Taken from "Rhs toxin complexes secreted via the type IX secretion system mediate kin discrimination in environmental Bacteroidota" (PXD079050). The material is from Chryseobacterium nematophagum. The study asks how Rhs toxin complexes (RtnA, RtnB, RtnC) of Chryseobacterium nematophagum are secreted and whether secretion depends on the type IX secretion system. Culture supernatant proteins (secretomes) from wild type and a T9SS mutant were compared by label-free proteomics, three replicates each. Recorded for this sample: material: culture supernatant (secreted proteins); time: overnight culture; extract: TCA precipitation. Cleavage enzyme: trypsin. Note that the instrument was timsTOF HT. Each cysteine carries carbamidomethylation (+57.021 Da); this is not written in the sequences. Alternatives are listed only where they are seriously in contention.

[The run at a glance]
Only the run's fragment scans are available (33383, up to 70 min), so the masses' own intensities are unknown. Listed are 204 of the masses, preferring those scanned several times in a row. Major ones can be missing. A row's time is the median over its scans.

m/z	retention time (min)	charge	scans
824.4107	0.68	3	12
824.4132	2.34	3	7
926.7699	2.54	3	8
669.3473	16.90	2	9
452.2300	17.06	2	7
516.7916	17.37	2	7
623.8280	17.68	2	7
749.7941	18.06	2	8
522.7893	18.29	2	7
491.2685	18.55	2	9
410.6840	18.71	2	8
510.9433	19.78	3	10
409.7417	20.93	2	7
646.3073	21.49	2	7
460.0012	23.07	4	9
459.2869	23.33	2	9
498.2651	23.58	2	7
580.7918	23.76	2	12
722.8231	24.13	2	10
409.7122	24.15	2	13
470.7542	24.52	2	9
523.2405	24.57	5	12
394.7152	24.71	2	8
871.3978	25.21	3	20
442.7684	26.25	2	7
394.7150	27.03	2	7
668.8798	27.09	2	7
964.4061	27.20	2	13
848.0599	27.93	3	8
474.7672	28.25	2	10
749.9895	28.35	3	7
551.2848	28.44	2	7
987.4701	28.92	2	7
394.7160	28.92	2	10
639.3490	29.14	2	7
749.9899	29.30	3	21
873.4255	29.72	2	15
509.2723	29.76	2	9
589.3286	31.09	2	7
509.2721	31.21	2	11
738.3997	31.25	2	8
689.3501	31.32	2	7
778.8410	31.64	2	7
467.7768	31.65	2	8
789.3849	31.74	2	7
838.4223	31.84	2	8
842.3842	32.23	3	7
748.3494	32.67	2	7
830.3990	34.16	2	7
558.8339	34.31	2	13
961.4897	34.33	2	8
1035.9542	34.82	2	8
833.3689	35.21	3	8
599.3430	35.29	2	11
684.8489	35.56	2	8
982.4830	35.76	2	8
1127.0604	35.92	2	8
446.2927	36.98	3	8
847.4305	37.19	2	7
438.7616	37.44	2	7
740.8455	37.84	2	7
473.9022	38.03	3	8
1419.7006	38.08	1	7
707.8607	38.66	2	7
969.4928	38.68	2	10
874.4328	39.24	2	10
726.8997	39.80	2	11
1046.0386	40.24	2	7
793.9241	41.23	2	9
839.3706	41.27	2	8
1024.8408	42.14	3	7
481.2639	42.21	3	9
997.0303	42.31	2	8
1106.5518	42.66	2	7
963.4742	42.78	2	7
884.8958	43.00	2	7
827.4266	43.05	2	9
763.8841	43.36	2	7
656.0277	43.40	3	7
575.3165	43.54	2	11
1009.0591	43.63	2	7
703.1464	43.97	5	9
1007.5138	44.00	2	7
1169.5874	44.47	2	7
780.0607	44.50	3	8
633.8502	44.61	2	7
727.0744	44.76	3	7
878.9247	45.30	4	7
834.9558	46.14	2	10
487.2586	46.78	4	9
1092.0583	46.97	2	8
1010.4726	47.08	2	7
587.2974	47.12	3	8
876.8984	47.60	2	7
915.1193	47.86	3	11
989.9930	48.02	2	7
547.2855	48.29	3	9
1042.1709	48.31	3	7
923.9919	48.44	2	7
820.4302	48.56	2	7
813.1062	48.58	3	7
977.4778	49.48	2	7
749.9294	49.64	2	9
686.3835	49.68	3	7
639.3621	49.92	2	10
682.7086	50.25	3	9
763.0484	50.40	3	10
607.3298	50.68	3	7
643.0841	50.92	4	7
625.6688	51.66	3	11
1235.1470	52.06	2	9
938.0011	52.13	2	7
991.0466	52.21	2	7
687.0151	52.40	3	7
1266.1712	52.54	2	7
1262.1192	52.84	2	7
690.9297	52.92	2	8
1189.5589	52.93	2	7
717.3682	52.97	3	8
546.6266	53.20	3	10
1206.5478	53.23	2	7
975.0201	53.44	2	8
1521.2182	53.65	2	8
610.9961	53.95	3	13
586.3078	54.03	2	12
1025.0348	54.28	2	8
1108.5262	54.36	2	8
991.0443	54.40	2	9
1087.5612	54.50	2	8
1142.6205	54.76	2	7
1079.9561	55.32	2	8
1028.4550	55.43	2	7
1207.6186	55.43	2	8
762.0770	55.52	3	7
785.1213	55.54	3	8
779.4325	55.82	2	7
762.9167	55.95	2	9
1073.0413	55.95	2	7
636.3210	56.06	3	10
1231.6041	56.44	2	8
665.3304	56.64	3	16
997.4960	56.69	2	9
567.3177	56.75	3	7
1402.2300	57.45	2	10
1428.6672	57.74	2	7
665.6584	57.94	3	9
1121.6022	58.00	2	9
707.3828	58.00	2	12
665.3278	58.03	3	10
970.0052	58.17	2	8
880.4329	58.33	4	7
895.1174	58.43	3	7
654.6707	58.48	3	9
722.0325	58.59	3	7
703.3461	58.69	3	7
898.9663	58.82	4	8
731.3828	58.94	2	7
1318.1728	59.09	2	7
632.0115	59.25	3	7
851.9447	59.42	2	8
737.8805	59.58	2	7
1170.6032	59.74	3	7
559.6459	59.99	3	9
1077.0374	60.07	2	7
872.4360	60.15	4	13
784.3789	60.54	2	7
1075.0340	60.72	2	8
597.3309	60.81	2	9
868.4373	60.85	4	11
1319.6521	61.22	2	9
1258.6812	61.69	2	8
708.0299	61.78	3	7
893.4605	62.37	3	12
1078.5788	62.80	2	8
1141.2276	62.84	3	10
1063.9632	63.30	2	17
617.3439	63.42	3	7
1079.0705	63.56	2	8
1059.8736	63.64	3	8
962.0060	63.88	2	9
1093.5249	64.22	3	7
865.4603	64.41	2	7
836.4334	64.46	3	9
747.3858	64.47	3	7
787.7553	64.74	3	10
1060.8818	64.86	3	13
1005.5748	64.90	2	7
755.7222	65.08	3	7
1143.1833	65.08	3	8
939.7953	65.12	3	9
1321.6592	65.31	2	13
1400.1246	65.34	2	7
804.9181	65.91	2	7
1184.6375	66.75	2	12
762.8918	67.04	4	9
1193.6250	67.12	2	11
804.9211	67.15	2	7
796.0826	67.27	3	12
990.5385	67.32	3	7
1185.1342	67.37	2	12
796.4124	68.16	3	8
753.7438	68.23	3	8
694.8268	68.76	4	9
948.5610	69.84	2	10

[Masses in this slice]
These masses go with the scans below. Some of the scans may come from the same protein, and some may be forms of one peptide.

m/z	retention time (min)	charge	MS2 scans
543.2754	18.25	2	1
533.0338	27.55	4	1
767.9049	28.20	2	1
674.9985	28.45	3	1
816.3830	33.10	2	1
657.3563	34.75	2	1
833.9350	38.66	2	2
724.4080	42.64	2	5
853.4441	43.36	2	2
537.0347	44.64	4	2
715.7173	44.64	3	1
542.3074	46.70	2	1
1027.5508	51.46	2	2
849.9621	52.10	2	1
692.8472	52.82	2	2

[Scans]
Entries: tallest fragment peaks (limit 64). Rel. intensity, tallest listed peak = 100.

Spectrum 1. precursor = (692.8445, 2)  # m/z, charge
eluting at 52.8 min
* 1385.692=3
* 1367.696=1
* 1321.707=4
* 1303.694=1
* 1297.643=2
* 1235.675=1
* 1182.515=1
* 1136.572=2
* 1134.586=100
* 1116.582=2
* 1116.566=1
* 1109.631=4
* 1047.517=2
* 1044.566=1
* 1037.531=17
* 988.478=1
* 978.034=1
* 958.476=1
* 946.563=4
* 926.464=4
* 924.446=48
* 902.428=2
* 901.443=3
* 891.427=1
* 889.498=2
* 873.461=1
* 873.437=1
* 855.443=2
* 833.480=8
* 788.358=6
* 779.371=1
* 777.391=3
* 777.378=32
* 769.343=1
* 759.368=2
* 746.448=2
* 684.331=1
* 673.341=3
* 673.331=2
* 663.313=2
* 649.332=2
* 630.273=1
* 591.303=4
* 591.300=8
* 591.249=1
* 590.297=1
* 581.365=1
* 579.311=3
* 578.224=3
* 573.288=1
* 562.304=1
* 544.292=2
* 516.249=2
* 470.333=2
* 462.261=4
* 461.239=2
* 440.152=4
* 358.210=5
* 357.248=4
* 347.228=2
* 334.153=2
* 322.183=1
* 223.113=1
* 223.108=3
Annotated peaks: y3 +LSK (347.228), y4 +D (462.261), y5 +E (591.300), y6 +W (777.378), y7 +F (924.446), y8 +L (1037.531), y9 +P (1134.586), y10 +Y (1297.643), y10^2+ (649.332), b4 (461.239), y5-H2O (573.288), y6-H2O (759.368), y9-H2O (1116.566), b5-H2O (590.297), a2 (223.108), p-NH3^2+ (684.331), int. FW (334.153), int. PLF (358.210), int. PLFW (544.292), int. FWED (578.224), int. PLFWE (673.331), int. PLFWED (788.358)
Proposed sequence: SYPLFWEDLSK
Assignment confidence: 99%

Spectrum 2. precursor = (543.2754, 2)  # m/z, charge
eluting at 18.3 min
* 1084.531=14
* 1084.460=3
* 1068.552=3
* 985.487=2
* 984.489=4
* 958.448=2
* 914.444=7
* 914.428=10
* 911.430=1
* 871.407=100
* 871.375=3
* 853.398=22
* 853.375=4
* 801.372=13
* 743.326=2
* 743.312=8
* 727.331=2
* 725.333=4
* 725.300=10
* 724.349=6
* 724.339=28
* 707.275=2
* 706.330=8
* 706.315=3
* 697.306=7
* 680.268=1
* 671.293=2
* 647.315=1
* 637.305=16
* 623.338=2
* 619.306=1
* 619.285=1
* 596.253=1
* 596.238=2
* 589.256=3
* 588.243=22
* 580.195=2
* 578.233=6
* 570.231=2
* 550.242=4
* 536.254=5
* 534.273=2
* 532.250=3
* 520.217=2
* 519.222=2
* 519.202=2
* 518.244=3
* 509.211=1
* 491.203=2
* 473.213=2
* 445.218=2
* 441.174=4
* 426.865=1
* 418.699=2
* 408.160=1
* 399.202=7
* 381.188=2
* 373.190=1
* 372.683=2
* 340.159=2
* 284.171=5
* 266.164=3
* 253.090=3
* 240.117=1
Annotated peaks: y2 +HK (284.171), y3 +D (399.202), y4 +H (536.254), y5 +T (637.305), y6 +S (724.339), y7 +F (871.407), y8 +I (984.489), y2-H2O (266.164), y3-H2O (381.188), y4-H2O (518.244), y4-NH3 (519.222), y5-H2O (619.285), y6-H2O (706.330), y7-H2O (853.398), p-H2O^2+ (534.273), int. STHD (441.174), int. FSTH (473.213), int. THDH (491.203), y8 13C (985.487)
Proposed sequence: TIFSTHDHK
Assignment confidence: 99%

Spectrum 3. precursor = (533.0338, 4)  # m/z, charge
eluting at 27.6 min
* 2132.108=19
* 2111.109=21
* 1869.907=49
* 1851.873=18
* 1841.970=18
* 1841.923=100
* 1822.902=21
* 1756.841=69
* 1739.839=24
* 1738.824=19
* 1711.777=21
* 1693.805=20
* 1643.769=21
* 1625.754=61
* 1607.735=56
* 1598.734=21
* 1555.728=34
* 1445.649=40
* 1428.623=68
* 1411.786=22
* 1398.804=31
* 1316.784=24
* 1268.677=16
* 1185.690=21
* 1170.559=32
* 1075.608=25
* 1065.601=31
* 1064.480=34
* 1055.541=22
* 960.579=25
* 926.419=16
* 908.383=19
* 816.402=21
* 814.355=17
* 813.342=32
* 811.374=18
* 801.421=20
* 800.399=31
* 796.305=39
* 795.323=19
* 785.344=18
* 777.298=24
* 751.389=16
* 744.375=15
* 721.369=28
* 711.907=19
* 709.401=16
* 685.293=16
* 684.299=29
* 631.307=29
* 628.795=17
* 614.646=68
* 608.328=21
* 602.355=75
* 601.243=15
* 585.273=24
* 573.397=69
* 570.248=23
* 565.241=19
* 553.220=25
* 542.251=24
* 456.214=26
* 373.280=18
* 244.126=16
Annotated peaks: y3 +LIK (373.280), y10^2+ (602.355), y11 +L (1316.784), b6 (813.342), b7 +L (926.419), b13 (1643.769), b14 +L (1756.841), b15 +L (1869.907), y10-H2O (1185.690), b6-H2O (795.323), b6-NH3 (796.305), b7-H2O (908.383), b13-H2O (1625.754), b14-H2O (1738.824), b14-NH3 (1739.839), b15-H2O (1851.873), a15 (1841.923)
Proposed sequence: KMCTEYLTVYEQPLLIK
Assignment confidence: 90%

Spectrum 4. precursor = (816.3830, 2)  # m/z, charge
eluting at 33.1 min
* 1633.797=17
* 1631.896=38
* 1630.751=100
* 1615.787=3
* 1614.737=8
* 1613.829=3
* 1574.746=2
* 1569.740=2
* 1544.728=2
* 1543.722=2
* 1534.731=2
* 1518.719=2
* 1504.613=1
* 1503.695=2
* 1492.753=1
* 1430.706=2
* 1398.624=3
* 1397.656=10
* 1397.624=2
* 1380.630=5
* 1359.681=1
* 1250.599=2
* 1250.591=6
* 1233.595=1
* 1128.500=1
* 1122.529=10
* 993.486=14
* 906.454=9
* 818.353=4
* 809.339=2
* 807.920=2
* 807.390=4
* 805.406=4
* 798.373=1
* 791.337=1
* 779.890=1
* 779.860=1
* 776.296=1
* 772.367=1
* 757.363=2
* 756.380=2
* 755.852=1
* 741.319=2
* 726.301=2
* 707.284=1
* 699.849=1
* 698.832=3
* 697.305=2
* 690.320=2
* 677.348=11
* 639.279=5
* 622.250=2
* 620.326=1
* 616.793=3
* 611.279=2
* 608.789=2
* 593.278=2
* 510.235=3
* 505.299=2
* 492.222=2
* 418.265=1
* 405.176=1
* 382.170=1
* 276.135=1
Annotated peaks: y4 (418.265), y5 +S (505.299), y6 +D (620.326), y7 +G (677.348), y8 +Q (805.406), y9 +T (906.454), y10 +S (993.486), y11 +E (1122.529), y12 +Q (1250.591), y13 +F (1397.656), y14 +F (1544.728), b4 (510.235), b5 +E (639.279), b13 (1398.624), y12-H2O^2+ (616.793), b4-H2O (492.222), b5-NH3 (622.250), a5 (611.279), int. FQE (405.176)
Proposed sequence: SFFQESTQGDSAISK
Assignment confidence: 99%

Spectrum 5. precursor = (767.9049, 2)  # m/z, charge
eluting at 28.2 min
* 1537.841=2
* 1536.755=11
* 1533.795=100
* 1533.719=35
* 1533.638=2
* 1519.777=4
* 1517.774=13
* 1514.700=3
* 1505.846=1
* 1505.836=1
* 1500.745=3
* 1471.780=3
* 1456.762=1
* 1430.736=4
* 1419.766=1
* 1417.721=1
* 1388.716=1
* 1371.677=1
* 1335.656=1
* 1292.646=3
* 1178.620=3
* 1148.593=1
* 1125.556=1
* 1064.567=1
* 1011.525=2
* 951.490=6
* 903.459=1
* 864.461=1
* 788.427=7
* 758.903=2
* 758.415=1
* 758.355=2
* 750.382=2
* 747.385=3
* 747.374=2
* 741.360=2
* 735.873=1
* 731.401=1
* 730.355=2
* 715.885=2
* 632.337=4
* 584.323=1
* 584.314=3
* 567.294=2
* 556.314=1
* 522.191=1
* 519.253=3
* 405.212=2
Annotated peaks: y4 (405.212), y5 +N (519.253), y6 +L (632.337), y7 +V (731.401), y8 +G (788.427), y9 +Y (951.490), y10 +L (1064.567), y11 +N (1178.620), y12 +N (1292.646), b5 (584.314), b6 +Y (747.374), b8 +GV (903.459), b13 (1388.716), b5-NH3 (567.294), b6-NH3 (730.355), b13-NH3 (1371.677), p-H2O^2+ (758.903)
Proposed sequence: NKNNLYGVLNSNGK
Assignment confidence: 99%

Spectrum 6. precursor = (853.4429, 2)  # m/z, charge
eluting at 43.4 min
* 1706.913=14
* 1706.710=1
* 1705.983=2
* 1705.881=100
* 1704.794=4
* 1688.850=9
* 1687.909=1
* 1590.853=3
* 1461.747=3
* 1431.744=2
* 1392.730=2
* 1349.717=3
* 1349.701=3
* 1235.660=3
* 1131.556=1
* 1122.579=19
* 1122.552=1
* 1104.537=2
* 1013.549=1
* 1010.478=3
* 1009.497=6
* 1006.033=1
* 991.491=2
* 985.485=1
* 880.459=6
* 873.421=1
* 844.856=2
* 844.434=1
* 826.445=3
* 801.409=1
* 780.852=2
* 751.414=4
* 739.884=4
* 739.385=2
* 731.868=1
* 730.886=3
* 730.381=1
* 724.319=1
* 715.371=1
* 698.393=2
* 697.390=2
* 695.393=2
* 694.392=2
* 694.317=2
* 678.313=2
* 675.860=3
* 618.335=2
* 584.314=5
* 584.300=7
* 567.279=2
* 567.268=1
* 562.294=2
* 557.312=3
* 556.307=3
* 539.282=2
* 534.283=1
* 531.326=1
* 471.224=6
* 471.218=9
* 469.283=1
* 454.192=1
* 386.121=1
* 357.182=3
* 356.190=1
Annotated peaks: y4 (531.326), y5 +Y (694.392), y6 +G (751.414), y7 +E (880.459), y8 +E (1009.497), y9 +L (1122.579), y10 +I (1235.660), y10^2+ (618.335), y11 +N (1349.701), y12^2+ +Q (739.385), y13 +L (1590.853), b3 +DLQ (357.182), b4 +N (471.218), b5 +I (584.300), b6 +L (697.390), b7 +E (826.445), y8-H2O (991.491), y12-H2O^2+ (730.381), y12-NH3^2+ (730.886), b4-NH3 (454.192), b5-NH3 (567.279), a5 (556.307), p-H2O^2+ (844.434), p (1705.881)
Proposed sequence: DLQNILEEGYEVKR
Assignment confidence: 99%

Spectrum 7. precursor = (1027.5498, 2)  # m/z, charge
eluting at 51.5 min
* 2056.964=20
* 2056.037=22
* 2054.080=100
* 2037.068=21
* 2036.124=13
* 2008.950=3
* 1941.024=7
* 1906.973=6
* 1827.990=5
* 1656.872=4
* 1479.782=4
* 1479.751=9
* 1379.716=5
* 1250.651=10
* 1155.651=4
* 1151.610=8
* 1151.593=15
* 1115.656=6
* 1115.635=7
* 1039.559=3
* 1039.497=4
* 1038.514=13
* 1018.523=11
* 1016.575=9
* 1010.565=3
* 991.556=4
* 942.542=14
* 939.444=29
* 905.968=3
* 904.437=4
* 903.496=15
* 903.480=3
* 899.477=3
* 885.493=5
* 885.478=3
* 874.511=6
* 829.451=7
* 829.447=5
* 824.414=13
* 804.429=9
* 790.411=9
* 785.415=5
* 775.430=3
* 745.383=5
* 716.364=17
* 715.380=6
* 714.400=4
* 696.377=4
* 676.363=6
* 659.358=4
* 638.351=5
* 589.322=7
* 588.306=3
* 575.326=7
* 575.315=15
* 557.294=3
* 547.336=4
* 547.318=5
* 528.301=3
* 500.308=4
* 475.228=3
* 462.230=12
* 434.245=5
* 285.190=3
Annotated peaks: y5 (638.351), y7 +EG (824.414), y8 +D (939.444), y9 +V (1038.514), y10 +L (1151.593), y11 +V (1250.651), y13 +TQ (1479.782), y17 (1941.024), b4 (462.230), b5 +I (575.315), b6 +T (676.363), b7 +Q (804.429), b8 +V (903.496), b9 +L (1016.575), b10 +V (1115.656), b8-H2O (885.478), p-H2O^2+ (1018.523), p (2054.080)
Proposed sequence: IQGYITQVLVDEGQYVTK
Assignment confidence: 99%

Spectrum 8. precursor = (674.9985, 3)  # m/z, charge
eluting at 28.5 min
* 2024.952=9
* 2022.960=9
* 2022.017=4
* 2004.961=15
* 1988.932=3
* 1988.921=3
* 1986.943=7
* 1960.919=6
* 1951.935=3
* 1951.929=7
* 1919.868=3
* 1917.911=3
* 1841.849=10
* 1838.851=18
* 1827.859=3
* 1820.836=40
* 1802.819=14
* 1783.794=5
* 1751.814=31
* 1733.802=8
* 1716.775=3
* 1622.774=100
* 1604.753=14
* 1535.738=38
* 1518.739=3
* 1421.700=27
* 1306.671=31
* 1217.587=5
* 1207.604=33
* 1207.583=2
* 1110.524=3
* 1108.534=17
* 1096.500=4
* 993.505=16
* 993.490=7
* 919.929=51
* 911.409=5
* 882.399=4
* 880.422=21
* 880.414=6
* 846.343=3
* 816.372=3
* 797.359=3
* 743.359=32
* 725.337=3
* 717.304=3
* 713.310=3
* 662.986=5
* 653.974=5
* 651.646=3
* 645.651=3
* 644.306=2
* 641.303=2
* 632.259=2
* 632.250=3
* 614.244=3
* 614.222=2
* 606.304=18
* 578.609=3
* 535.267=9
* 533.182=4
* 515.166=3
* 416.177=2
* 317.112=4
Annotated peaks: y5 (535.267), y6 +A (606.304), y7 +H (743.359), y8 +H (880.422), y9 +I (993.505), y10 +D (1108.534), y11 +V (1207.604), y12 +V (1306.671), y13 +D (1421.700), y14 +N (1535.738), y15 +S (1622.774), y16 +E (1751.814), y17 +S (1838.851), y17^2+ (919.929), y18 +L (1951.929), b7 (717.304), b8 +V (816.372), y15-H2O (1604.753), y16-H2O (1733.802), y17-H2O (1820.836), y17-NH3^2+ (911.409), p (2022.960), int. SND (317.112), int. SNDV (416.177)
Proposed sequence: ALSESNDVVDIHHAGTAMR
Assignment confidence: 99%

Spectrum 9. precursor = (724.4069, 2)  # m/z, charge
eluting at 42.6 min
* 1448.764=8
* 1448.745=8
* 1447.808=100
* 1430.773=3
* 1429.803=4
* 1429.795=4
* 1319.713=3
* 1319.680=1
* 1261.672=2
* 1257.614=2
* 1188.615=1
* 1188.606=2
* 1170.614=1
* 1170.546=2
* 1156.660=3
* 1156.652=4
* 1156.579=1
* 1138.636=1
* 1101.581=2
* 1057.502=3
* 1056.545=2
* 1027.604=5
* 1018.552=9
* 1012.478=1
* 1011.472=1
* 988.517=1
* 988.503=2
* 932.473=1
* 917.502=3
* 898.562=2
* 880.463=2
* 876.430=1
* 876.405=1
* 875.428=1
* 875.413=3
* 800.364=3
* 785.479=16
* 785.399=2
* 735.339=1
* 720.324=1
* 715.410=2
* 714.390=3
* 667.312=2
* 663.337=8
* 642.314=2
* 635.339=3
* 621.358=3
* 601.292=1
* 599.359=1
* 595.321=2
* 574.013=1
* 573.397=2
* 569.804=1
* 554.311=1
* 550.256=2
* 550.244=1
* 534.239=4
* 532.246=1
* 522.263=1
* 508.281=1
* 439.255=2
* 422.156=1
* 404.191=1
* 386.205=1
Annotated peaks: y5 (573.397), y7 +PD (785.479), y8 +L (898.562), y9 +E (1027.604), y10 +E (1156.652), y11 +Y (1319.713), b4 (550.256), b5 +L (663.337), b7 +PD (875.413), b8 +I (988.503), b9 +I (1101.581), b10 +S (1188.615), y10-H2O (1138.636), b4-H2O (532.246), b10-H2O (1170.614), a5 (635.339), p-H2O^2+ (715.410), p (1447.808), int. YEE (422.156), int. LPDI (439.255)
Proposed sequence: KYEELPDIISIK
Assignment confidence: 99%

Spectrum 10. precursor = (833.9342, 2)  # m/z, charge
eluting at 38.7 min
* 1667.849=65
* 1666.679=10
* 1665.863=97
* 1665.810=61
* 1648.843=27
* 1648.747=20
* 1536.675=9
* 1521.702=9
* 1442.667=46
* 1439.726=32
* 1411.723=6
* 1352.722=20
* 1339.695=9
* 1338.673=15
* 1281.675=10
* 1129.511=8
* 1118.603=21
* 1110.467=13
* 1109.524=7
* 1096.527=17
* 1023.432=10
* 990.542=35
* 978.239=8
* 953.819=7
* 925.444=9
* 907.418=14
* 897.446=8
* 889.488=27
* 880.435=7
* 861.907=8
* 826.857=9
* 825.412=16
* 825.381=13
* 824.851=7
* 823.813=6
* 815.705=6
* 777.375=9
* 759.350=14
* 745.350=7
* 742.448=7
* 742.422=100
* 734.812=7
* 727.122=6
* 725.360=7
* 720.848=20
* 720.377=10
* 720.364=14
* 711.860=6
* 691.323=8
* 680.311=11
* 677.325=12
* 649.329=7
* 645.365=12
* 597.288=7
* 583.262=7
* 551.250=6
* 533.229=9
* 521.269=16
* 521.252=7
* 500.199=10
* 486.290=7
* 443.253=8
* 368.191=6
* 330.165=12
Annotated peaks: y6 (645.365), y7 +P (742.422), y8 +F (889.488), y9 +T (990.542), y10 +Q (1118.603), y11 +Y (1281.675), y12 +G (1338.673), y13 +T (1439.726), y13^2+ (720.364), b6 (677.325), b8 +TF (925.444), y13-NH3^2+ (711.860), b4-H2O (368.191), b8-H2O (907.418), a6 (649.329), a8 (897.446), p-NH3^2+ (825.412)
Proposed sequence: NITGYQTFPATIQGR
Assignment confidence: 99%

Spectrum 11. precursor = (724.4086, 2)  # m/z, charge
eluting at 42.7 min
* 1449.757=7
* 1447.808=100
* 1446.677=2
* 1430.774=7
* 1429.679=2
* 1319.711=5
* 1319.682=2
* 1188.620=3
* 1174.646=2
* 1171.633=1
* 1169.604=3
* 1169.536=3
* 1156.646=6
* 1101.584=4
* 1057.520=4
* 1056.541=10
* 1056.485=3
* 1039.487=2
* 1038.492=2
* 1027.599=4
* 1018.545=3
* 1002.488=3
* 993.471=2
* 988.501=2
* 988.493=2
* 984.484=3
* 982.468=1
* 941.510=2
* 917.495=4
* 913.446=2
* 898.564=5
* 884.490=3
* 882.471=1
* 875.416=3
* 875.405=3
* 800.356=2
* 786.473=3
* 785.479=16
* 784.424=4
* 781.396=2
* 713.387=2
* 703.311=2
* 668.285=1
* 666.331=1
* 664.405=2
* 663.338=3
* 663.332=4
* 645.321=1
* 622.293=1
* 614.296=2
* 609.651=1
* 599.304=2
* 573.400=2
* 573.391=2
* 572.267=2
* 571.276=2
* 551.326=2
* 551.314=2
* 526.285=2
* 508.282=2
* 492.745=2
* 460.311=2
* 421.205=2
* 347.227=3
The same precursor as scan 9 and at about the same time. Shared peaks include scan 9's b9, b10, y5, y7, y8, y9, y10 and y11.
Annotated peaks: y3 +SIK (347.227), y4 +I (460.311), y5 +I (573.400), y7 +PD (785.479), y8 +L (898.564), y9 +E (1027.599), y10 +E (1156.646), y11 +Y (1319.711), b3 +KYE (421.205), b5 +EL (663.332), b7 +PD (875.416), b8 +I (988.501), b9 +I (1101.584), b10 +S (1188.620), b5-H2O (645.321), p (1447.808), int. PDIIS (526.285)
Proposed sequence: KYEELPDIISIK
Assignment confidence: 99%

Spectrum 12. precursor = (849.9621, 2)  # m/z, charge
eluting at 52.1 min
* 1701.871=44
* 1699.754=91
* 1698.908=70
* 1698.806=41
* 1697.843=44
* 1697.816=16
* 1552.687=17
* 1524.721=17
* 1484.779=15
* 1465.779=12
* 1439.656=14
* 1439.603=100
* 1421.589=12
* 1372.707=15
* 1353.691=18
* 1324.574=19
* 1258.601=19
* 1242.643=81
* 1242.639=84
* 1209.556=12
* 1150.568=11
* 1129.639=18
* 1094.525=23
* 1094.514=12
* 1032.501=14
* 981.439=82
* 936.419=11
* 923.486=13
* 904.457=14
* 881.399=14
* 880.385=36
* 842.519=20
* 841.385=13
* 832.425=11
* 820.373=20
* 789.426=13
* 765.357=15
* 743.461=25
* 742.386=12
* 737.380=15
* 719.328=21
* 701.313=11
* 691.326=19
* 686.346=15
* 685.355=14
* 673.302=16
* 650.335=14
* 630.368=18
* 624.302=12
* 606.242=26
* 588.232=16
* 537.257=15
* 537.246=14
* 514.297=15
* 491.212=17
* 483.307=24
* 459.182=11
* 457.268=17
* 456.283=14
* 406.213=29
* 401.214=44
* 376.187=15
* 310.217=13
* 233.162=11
Annotated peaks: y3 +PER (401.214), y4 +L (514.297), y6 +FQ (789.426), y7 +D (904.457), y8 +Q (1032.501), y10 +PI (1242.643), y11^2+ +Q(deam) (686.346), y12 +L (1484.779), b4 (457.268), y11-H2O (1353.691), b3-H2O (310.217), p (1698.908)
Proposed sequence: ITLQ(deam)PIQDFQLPER
Assignment confidence: 65%
Lower-ranked matches: ITLQPIQDFQLPER via the M+1 peak (confidence 30%)
Deamidation and a 13C precursor both add about 1 Da.

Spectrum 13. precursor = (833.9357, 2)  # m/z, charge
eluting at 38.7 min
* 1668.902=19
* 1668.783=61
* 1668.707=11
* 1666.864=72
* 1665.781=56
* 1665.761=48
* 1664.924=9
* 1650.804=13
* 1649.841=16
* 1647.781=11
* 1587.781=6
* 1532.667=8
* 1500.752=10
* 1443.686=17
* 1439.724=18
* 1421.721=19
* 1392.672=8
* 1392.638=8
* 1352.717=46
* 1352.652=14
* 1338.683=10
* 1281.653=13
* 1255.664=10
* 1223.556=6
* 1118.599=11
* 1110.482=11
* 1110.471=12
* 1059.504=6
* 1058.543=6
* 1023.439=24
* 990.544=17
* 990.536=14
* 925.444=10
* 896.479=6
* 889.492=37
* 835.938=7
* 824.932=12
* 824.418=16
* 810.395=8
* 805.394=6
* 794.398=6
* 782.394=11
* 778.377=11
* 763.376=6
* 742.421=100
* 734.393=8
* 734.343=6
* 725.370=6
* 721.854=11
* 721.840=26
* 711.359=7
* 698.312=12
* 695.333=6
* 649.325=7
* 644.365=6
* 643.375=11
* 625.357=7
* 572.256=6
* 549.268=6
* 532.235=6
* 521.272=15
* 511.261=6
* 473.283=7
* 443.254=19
The same precursor as scan 10 and at about the same time. The peaks in common include that scan's b8, y7, y8, y9, y10, y11, y12 and y13.
Annotated peaks: y4 (473.283), y7 +PAT (742.421), y8 +F (889.492), y9 +T (990.536), y10 +Q (1118.599), y11 +Y (1281.653), y12 +G (1338.683), y13 +T (1439.724), b5 (549.268), b7 +QT (778.377), b8 +F (925.444), y13-H2O (1421.721), y13-H2O^2+ (711.359), b5-NH3 (532.235), a5 (521.272), p-H2O^2+ (824.932), p (1666.864)
Proposed sequence: NITGYQTFPATIQGR
Assignment confidence: 99%

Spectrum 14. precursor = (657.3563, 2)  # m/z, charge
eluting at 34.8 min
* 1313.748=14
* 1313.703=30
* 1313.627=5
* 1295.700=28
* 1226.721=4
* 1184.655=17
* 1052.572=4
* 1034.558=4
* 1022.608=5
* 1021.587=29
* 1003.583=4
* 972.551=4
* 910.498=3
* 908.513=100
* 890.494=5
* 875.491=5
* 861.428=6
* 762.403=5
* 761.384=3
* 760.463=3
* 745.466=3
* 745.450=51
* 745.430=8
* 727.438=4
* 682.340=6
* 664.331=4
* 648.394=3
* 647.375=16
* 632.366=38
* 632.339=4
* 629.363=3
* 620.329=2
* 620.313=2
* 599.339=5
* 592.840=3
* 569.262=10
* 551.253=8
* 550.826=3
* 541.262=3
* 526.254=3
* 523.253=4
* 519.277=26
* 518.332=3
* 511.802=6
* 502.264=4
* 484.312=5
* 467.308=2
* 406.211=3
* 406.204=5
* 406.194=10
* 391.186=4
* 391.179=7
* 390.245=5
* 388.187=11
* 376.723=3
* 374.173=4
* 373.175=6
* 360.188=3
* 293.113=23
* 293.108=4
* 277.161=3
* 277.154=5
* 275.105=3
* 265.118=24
Annotated peaks: y3 +EDK (391.179), y4 +K (519.277), y5 +L (632.366), y6 +L (745.450), y7 +Y (908.513), y8 +I (1021.587), y9 +Y (1184.655), y9^2+ (592.840), b2 +EY (293.113), b3 +I (406.194), b4 +Y (569.262), b5 +L (682.340), b8 +LKE (1052.572), y3-H2O (373.175), y6-H2O (727.438), y7-H2O (890.494), y8-H2O (1003.583), b2-H2O (275.105), b3-H2O (388.187), b4-H2O (551.253), b5-H2O (664.331), b8-H2O (1034.558), a2 (265.118), a4 (541.262), p (1313.703), int. YI (277.154), int. LLKE (484.312), int. YLLK (518.332)
Proposed sequence: EYIYLLKEDK
Assignment confidence: 99%

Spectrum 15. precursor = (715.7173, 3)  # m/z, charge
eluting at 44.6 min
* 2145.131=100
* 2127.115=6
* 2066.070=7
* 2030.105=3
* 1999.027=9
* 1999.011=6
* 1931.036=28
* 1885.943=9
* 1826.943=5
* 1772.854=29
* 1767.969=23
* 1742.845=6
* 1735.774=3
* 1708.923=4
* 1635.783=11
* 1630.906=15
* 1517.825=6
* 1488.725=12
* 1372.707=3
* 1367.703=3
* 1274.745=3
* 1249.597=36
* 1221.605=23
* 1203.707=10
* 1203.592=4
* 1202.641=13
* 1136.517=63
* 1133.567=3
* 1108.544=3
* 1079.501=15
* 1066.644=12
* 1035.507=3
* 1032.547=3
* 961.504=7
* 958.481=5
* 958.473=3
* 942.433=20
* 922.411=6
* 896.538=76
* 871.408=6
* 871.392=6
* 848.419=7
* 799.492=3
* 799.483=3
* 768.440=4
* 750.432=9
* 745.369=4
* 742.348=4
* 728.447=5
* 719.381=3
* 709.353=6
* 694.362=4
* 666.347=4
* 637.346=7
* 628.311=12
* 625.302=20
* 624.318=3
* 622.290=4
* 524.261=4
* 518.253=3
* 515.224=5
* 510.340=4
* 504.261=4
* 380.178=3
Annotated peaks: y4 (510.340), y6 +AF (728.447), y7 +A (799.483), y8 +P (896.538), y10 +GL (1066.644), y11 +H (1203.707), y12 +A (1274.745), y14 +NE (1517.825), y15 +L (1630.906), y16 +H (1767.969), y17 +Y (1931.036), y18 +V (2030.105), b4 (515.224), b5 +L (628.311), b6 +N (742.348), b7 +E (871.392), b8 +A (942.433), b9 +H (1079.501), b10 +G (1136.517), b11 +L (1249.597), b11^2+ (625.302), b13^2+ +PA (709.353), b14 +A (1488.725), b15 +F (1635.783), b16 +H (1772.854), b17 +L (1885.943), b18 +L (1999.011), a11 (1221.605), p (2145.131), int. PAAFH (524.261), int. PAAFHL (637.346)
Proposed sequence: DVYHLNEAHGLPAAFHLLK
Assignment confidence: 99%

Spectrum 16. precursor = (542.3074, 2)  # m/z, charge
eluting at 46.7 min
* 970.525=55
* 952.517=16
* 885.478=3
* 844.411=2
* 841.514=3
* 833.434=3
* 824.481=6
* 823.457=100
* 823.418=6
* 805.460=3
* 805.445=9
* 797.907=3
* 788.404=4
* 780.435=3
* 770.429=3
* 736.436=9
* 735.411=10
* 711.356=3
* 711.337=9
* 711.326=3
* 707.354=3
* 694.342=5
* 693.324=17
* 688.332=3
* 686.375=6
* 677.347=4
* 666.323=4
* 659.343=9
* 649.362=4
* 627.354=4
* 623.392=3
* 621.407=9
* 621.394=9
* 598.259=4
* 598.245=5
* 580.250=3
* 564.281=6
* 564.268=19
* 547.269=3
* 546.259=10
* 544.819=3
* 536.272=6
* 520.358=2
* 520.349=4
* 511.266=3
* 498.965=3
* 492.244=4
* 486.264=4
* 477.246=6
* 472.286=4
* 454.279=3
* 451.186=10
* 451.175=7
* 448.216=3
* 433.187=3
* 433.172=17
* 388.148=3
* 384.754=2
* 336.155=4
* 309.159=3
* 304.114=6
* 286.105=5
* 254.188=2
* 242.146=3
Annotated peaks: y4 (520.349), y5 +T (621.394), y7 +SD (823.457), y8 +F (970.525), b5 (564.268), b6 +F (711.337), y7-H2O (805.445), y8-H2O (952.517), b5-H2O (546.259), b6-H2O (693.324), a5 (536.272), int. SDT-H2O (286.105), int. SDT (304.114), int. FSDT (451.186)
Proposed sequence: IFSDTFILK
Assignment confidence: 99%

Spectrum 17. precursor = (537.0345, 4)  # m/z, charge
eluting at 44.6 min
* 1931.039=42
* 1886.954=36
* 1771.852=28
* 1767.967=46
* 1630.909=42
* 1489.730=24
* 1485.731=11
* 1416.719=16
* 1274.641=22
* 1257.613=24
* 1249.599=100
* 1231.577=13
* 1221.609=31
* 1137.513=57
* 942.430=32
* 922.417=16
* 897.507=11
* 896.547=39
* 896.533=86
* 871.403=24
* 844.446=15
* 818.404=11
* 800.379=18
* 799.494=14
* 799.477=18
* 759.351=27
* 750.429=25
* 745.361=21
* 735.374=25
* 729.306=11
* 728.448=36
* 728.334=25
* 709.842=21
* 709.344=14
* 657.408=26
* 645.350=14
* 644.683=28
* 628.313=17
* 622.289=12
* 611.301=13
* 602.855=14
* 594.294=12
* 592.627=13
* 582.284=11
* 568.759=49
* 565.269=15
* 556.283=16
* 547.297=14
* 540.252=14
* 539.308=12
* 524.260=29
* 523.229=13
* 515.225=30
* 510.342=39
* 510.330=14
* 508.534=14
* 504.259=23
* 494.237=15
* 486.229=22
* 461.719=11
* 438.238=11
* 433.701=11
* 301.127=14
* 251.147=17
The same neutral mass as scan 15, at another charge and at about the same time. The peaks in common include scan 15's b13^2+, y4, y6, y7, y8, y15, y16 and y17.
Annotated peaks: y4 (510.342), y5 +F (657.408), y6 +A (728.448), y7 +A (799.477), y8 +P (896.533), y15 (1630.909), y16 +H (1767.967), y17 +Y (1931.039), b4 (515.225), b5 +L (628.313), b7 +NE (871.403), b8 +A (942.430), b9^2+ +H (540.252), b10^2+ +G (568.759), b11 +L (1249.599), b13^2+ +PA (709.344), b15^2+ +AF (818.404), b11-H2O (1231.577), a11 (1221.609), int. HLNE (494.237), int. PAAFH (524.260), b13^2+ 13C (709.842)
Proposed sequence: DVYHLNEAHGLPAAFHLLK
Assignment confidence: 99%

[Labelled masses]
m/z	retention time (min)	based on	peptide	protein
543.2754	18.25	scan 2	TIFSTHDHK	3-phosphoshikimate 1-carboxyvinyltransferase (A0A3M7L8B6)
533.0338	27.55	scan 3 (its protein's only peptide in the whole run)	KMCTEYLTVYEQPLLIK	Carrier domain-containing protein (A0A3M7L979) (rests on one peptide)
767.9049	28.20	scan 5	NKNNLYGVLNSNGK	WG repeat-containing protein (A0A3M7LFD6)
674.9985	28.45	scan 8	ALSESNDVVDIHHAGTAMR	3-phosphoshikimate 1-carboxyvinyltransferase (A0A3M7L8B6)
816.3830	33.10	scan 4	SFFQESTQGDSAISK	3-phosphoshikimate 1-carboxyvinyltransferase (A0A3M7L8B6)
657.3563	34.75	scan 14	EYIYLLKEDK	WG repeat-containing protein (A0A3M7LFD6)
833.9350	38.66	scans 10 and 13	NITGYQTFPATIQGR	Efflux RND transporter periplasmic adaptor subunit (A0A3M7LCS3)
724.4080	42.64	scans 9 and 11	KYEELPDIISIK	WG repeat-containing protein (A0A3M7LFD6)
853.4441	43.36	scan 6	DLQNILEEGYEVKR	WG repeat-containing protein (A0A3M7LFD6)
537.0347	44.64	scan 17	DVYHLNEAHGLPAAFHLLK	glgP
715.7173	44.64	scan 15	DVYHLNEAHGLPAAFHLLK	glgP
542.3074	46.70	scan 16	IFSDTFILK	WG repeat-containing protein (A0A3M7LFD6)
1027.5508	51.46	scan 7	IQGYITQVLVDEGQYVTK	Efflux RND transporter periplasmic adaptor subunit (A0A3M7LCS3)
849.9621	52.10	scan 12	ITLQ(deam)PIQDFQLPER (uncertain)	3-phosphoshikimate 1-carboxyvinyltransferase (A0A3M7L8B6)
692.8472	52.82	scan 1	SYPLFWEDLSK	3-phosphoshikimate 1-carboxyvinyltransferase (A0A3M7L8B6)

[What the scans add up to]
- Scans 1, 2, 4, 8 and 12: 5 peptides of 3-phosphoshikimate 1-carboxyvinyltransferase (D1632_18055, A0A3M7L8B6). These scans cover residues 53-71, 236-250, 260-282 and 391-401 of its 408 residues.
- Scans 5, 6, 9, 11, 14 and 16: 5 peptides of WG repeat-containing protein (D1632_02170, A0A3M7LFD6). These scans cover residues 254-263, 344-366, 380-391 and 411-424 of its 497 residues.
- Scans 7, 10 and 13: 2 peptides of Efflux RND transporter periplasmic adaptor subunit (D1632_10580, A0A3M7LCS3). These scans cover residues 40-54 and 63-80 of its 394 residues.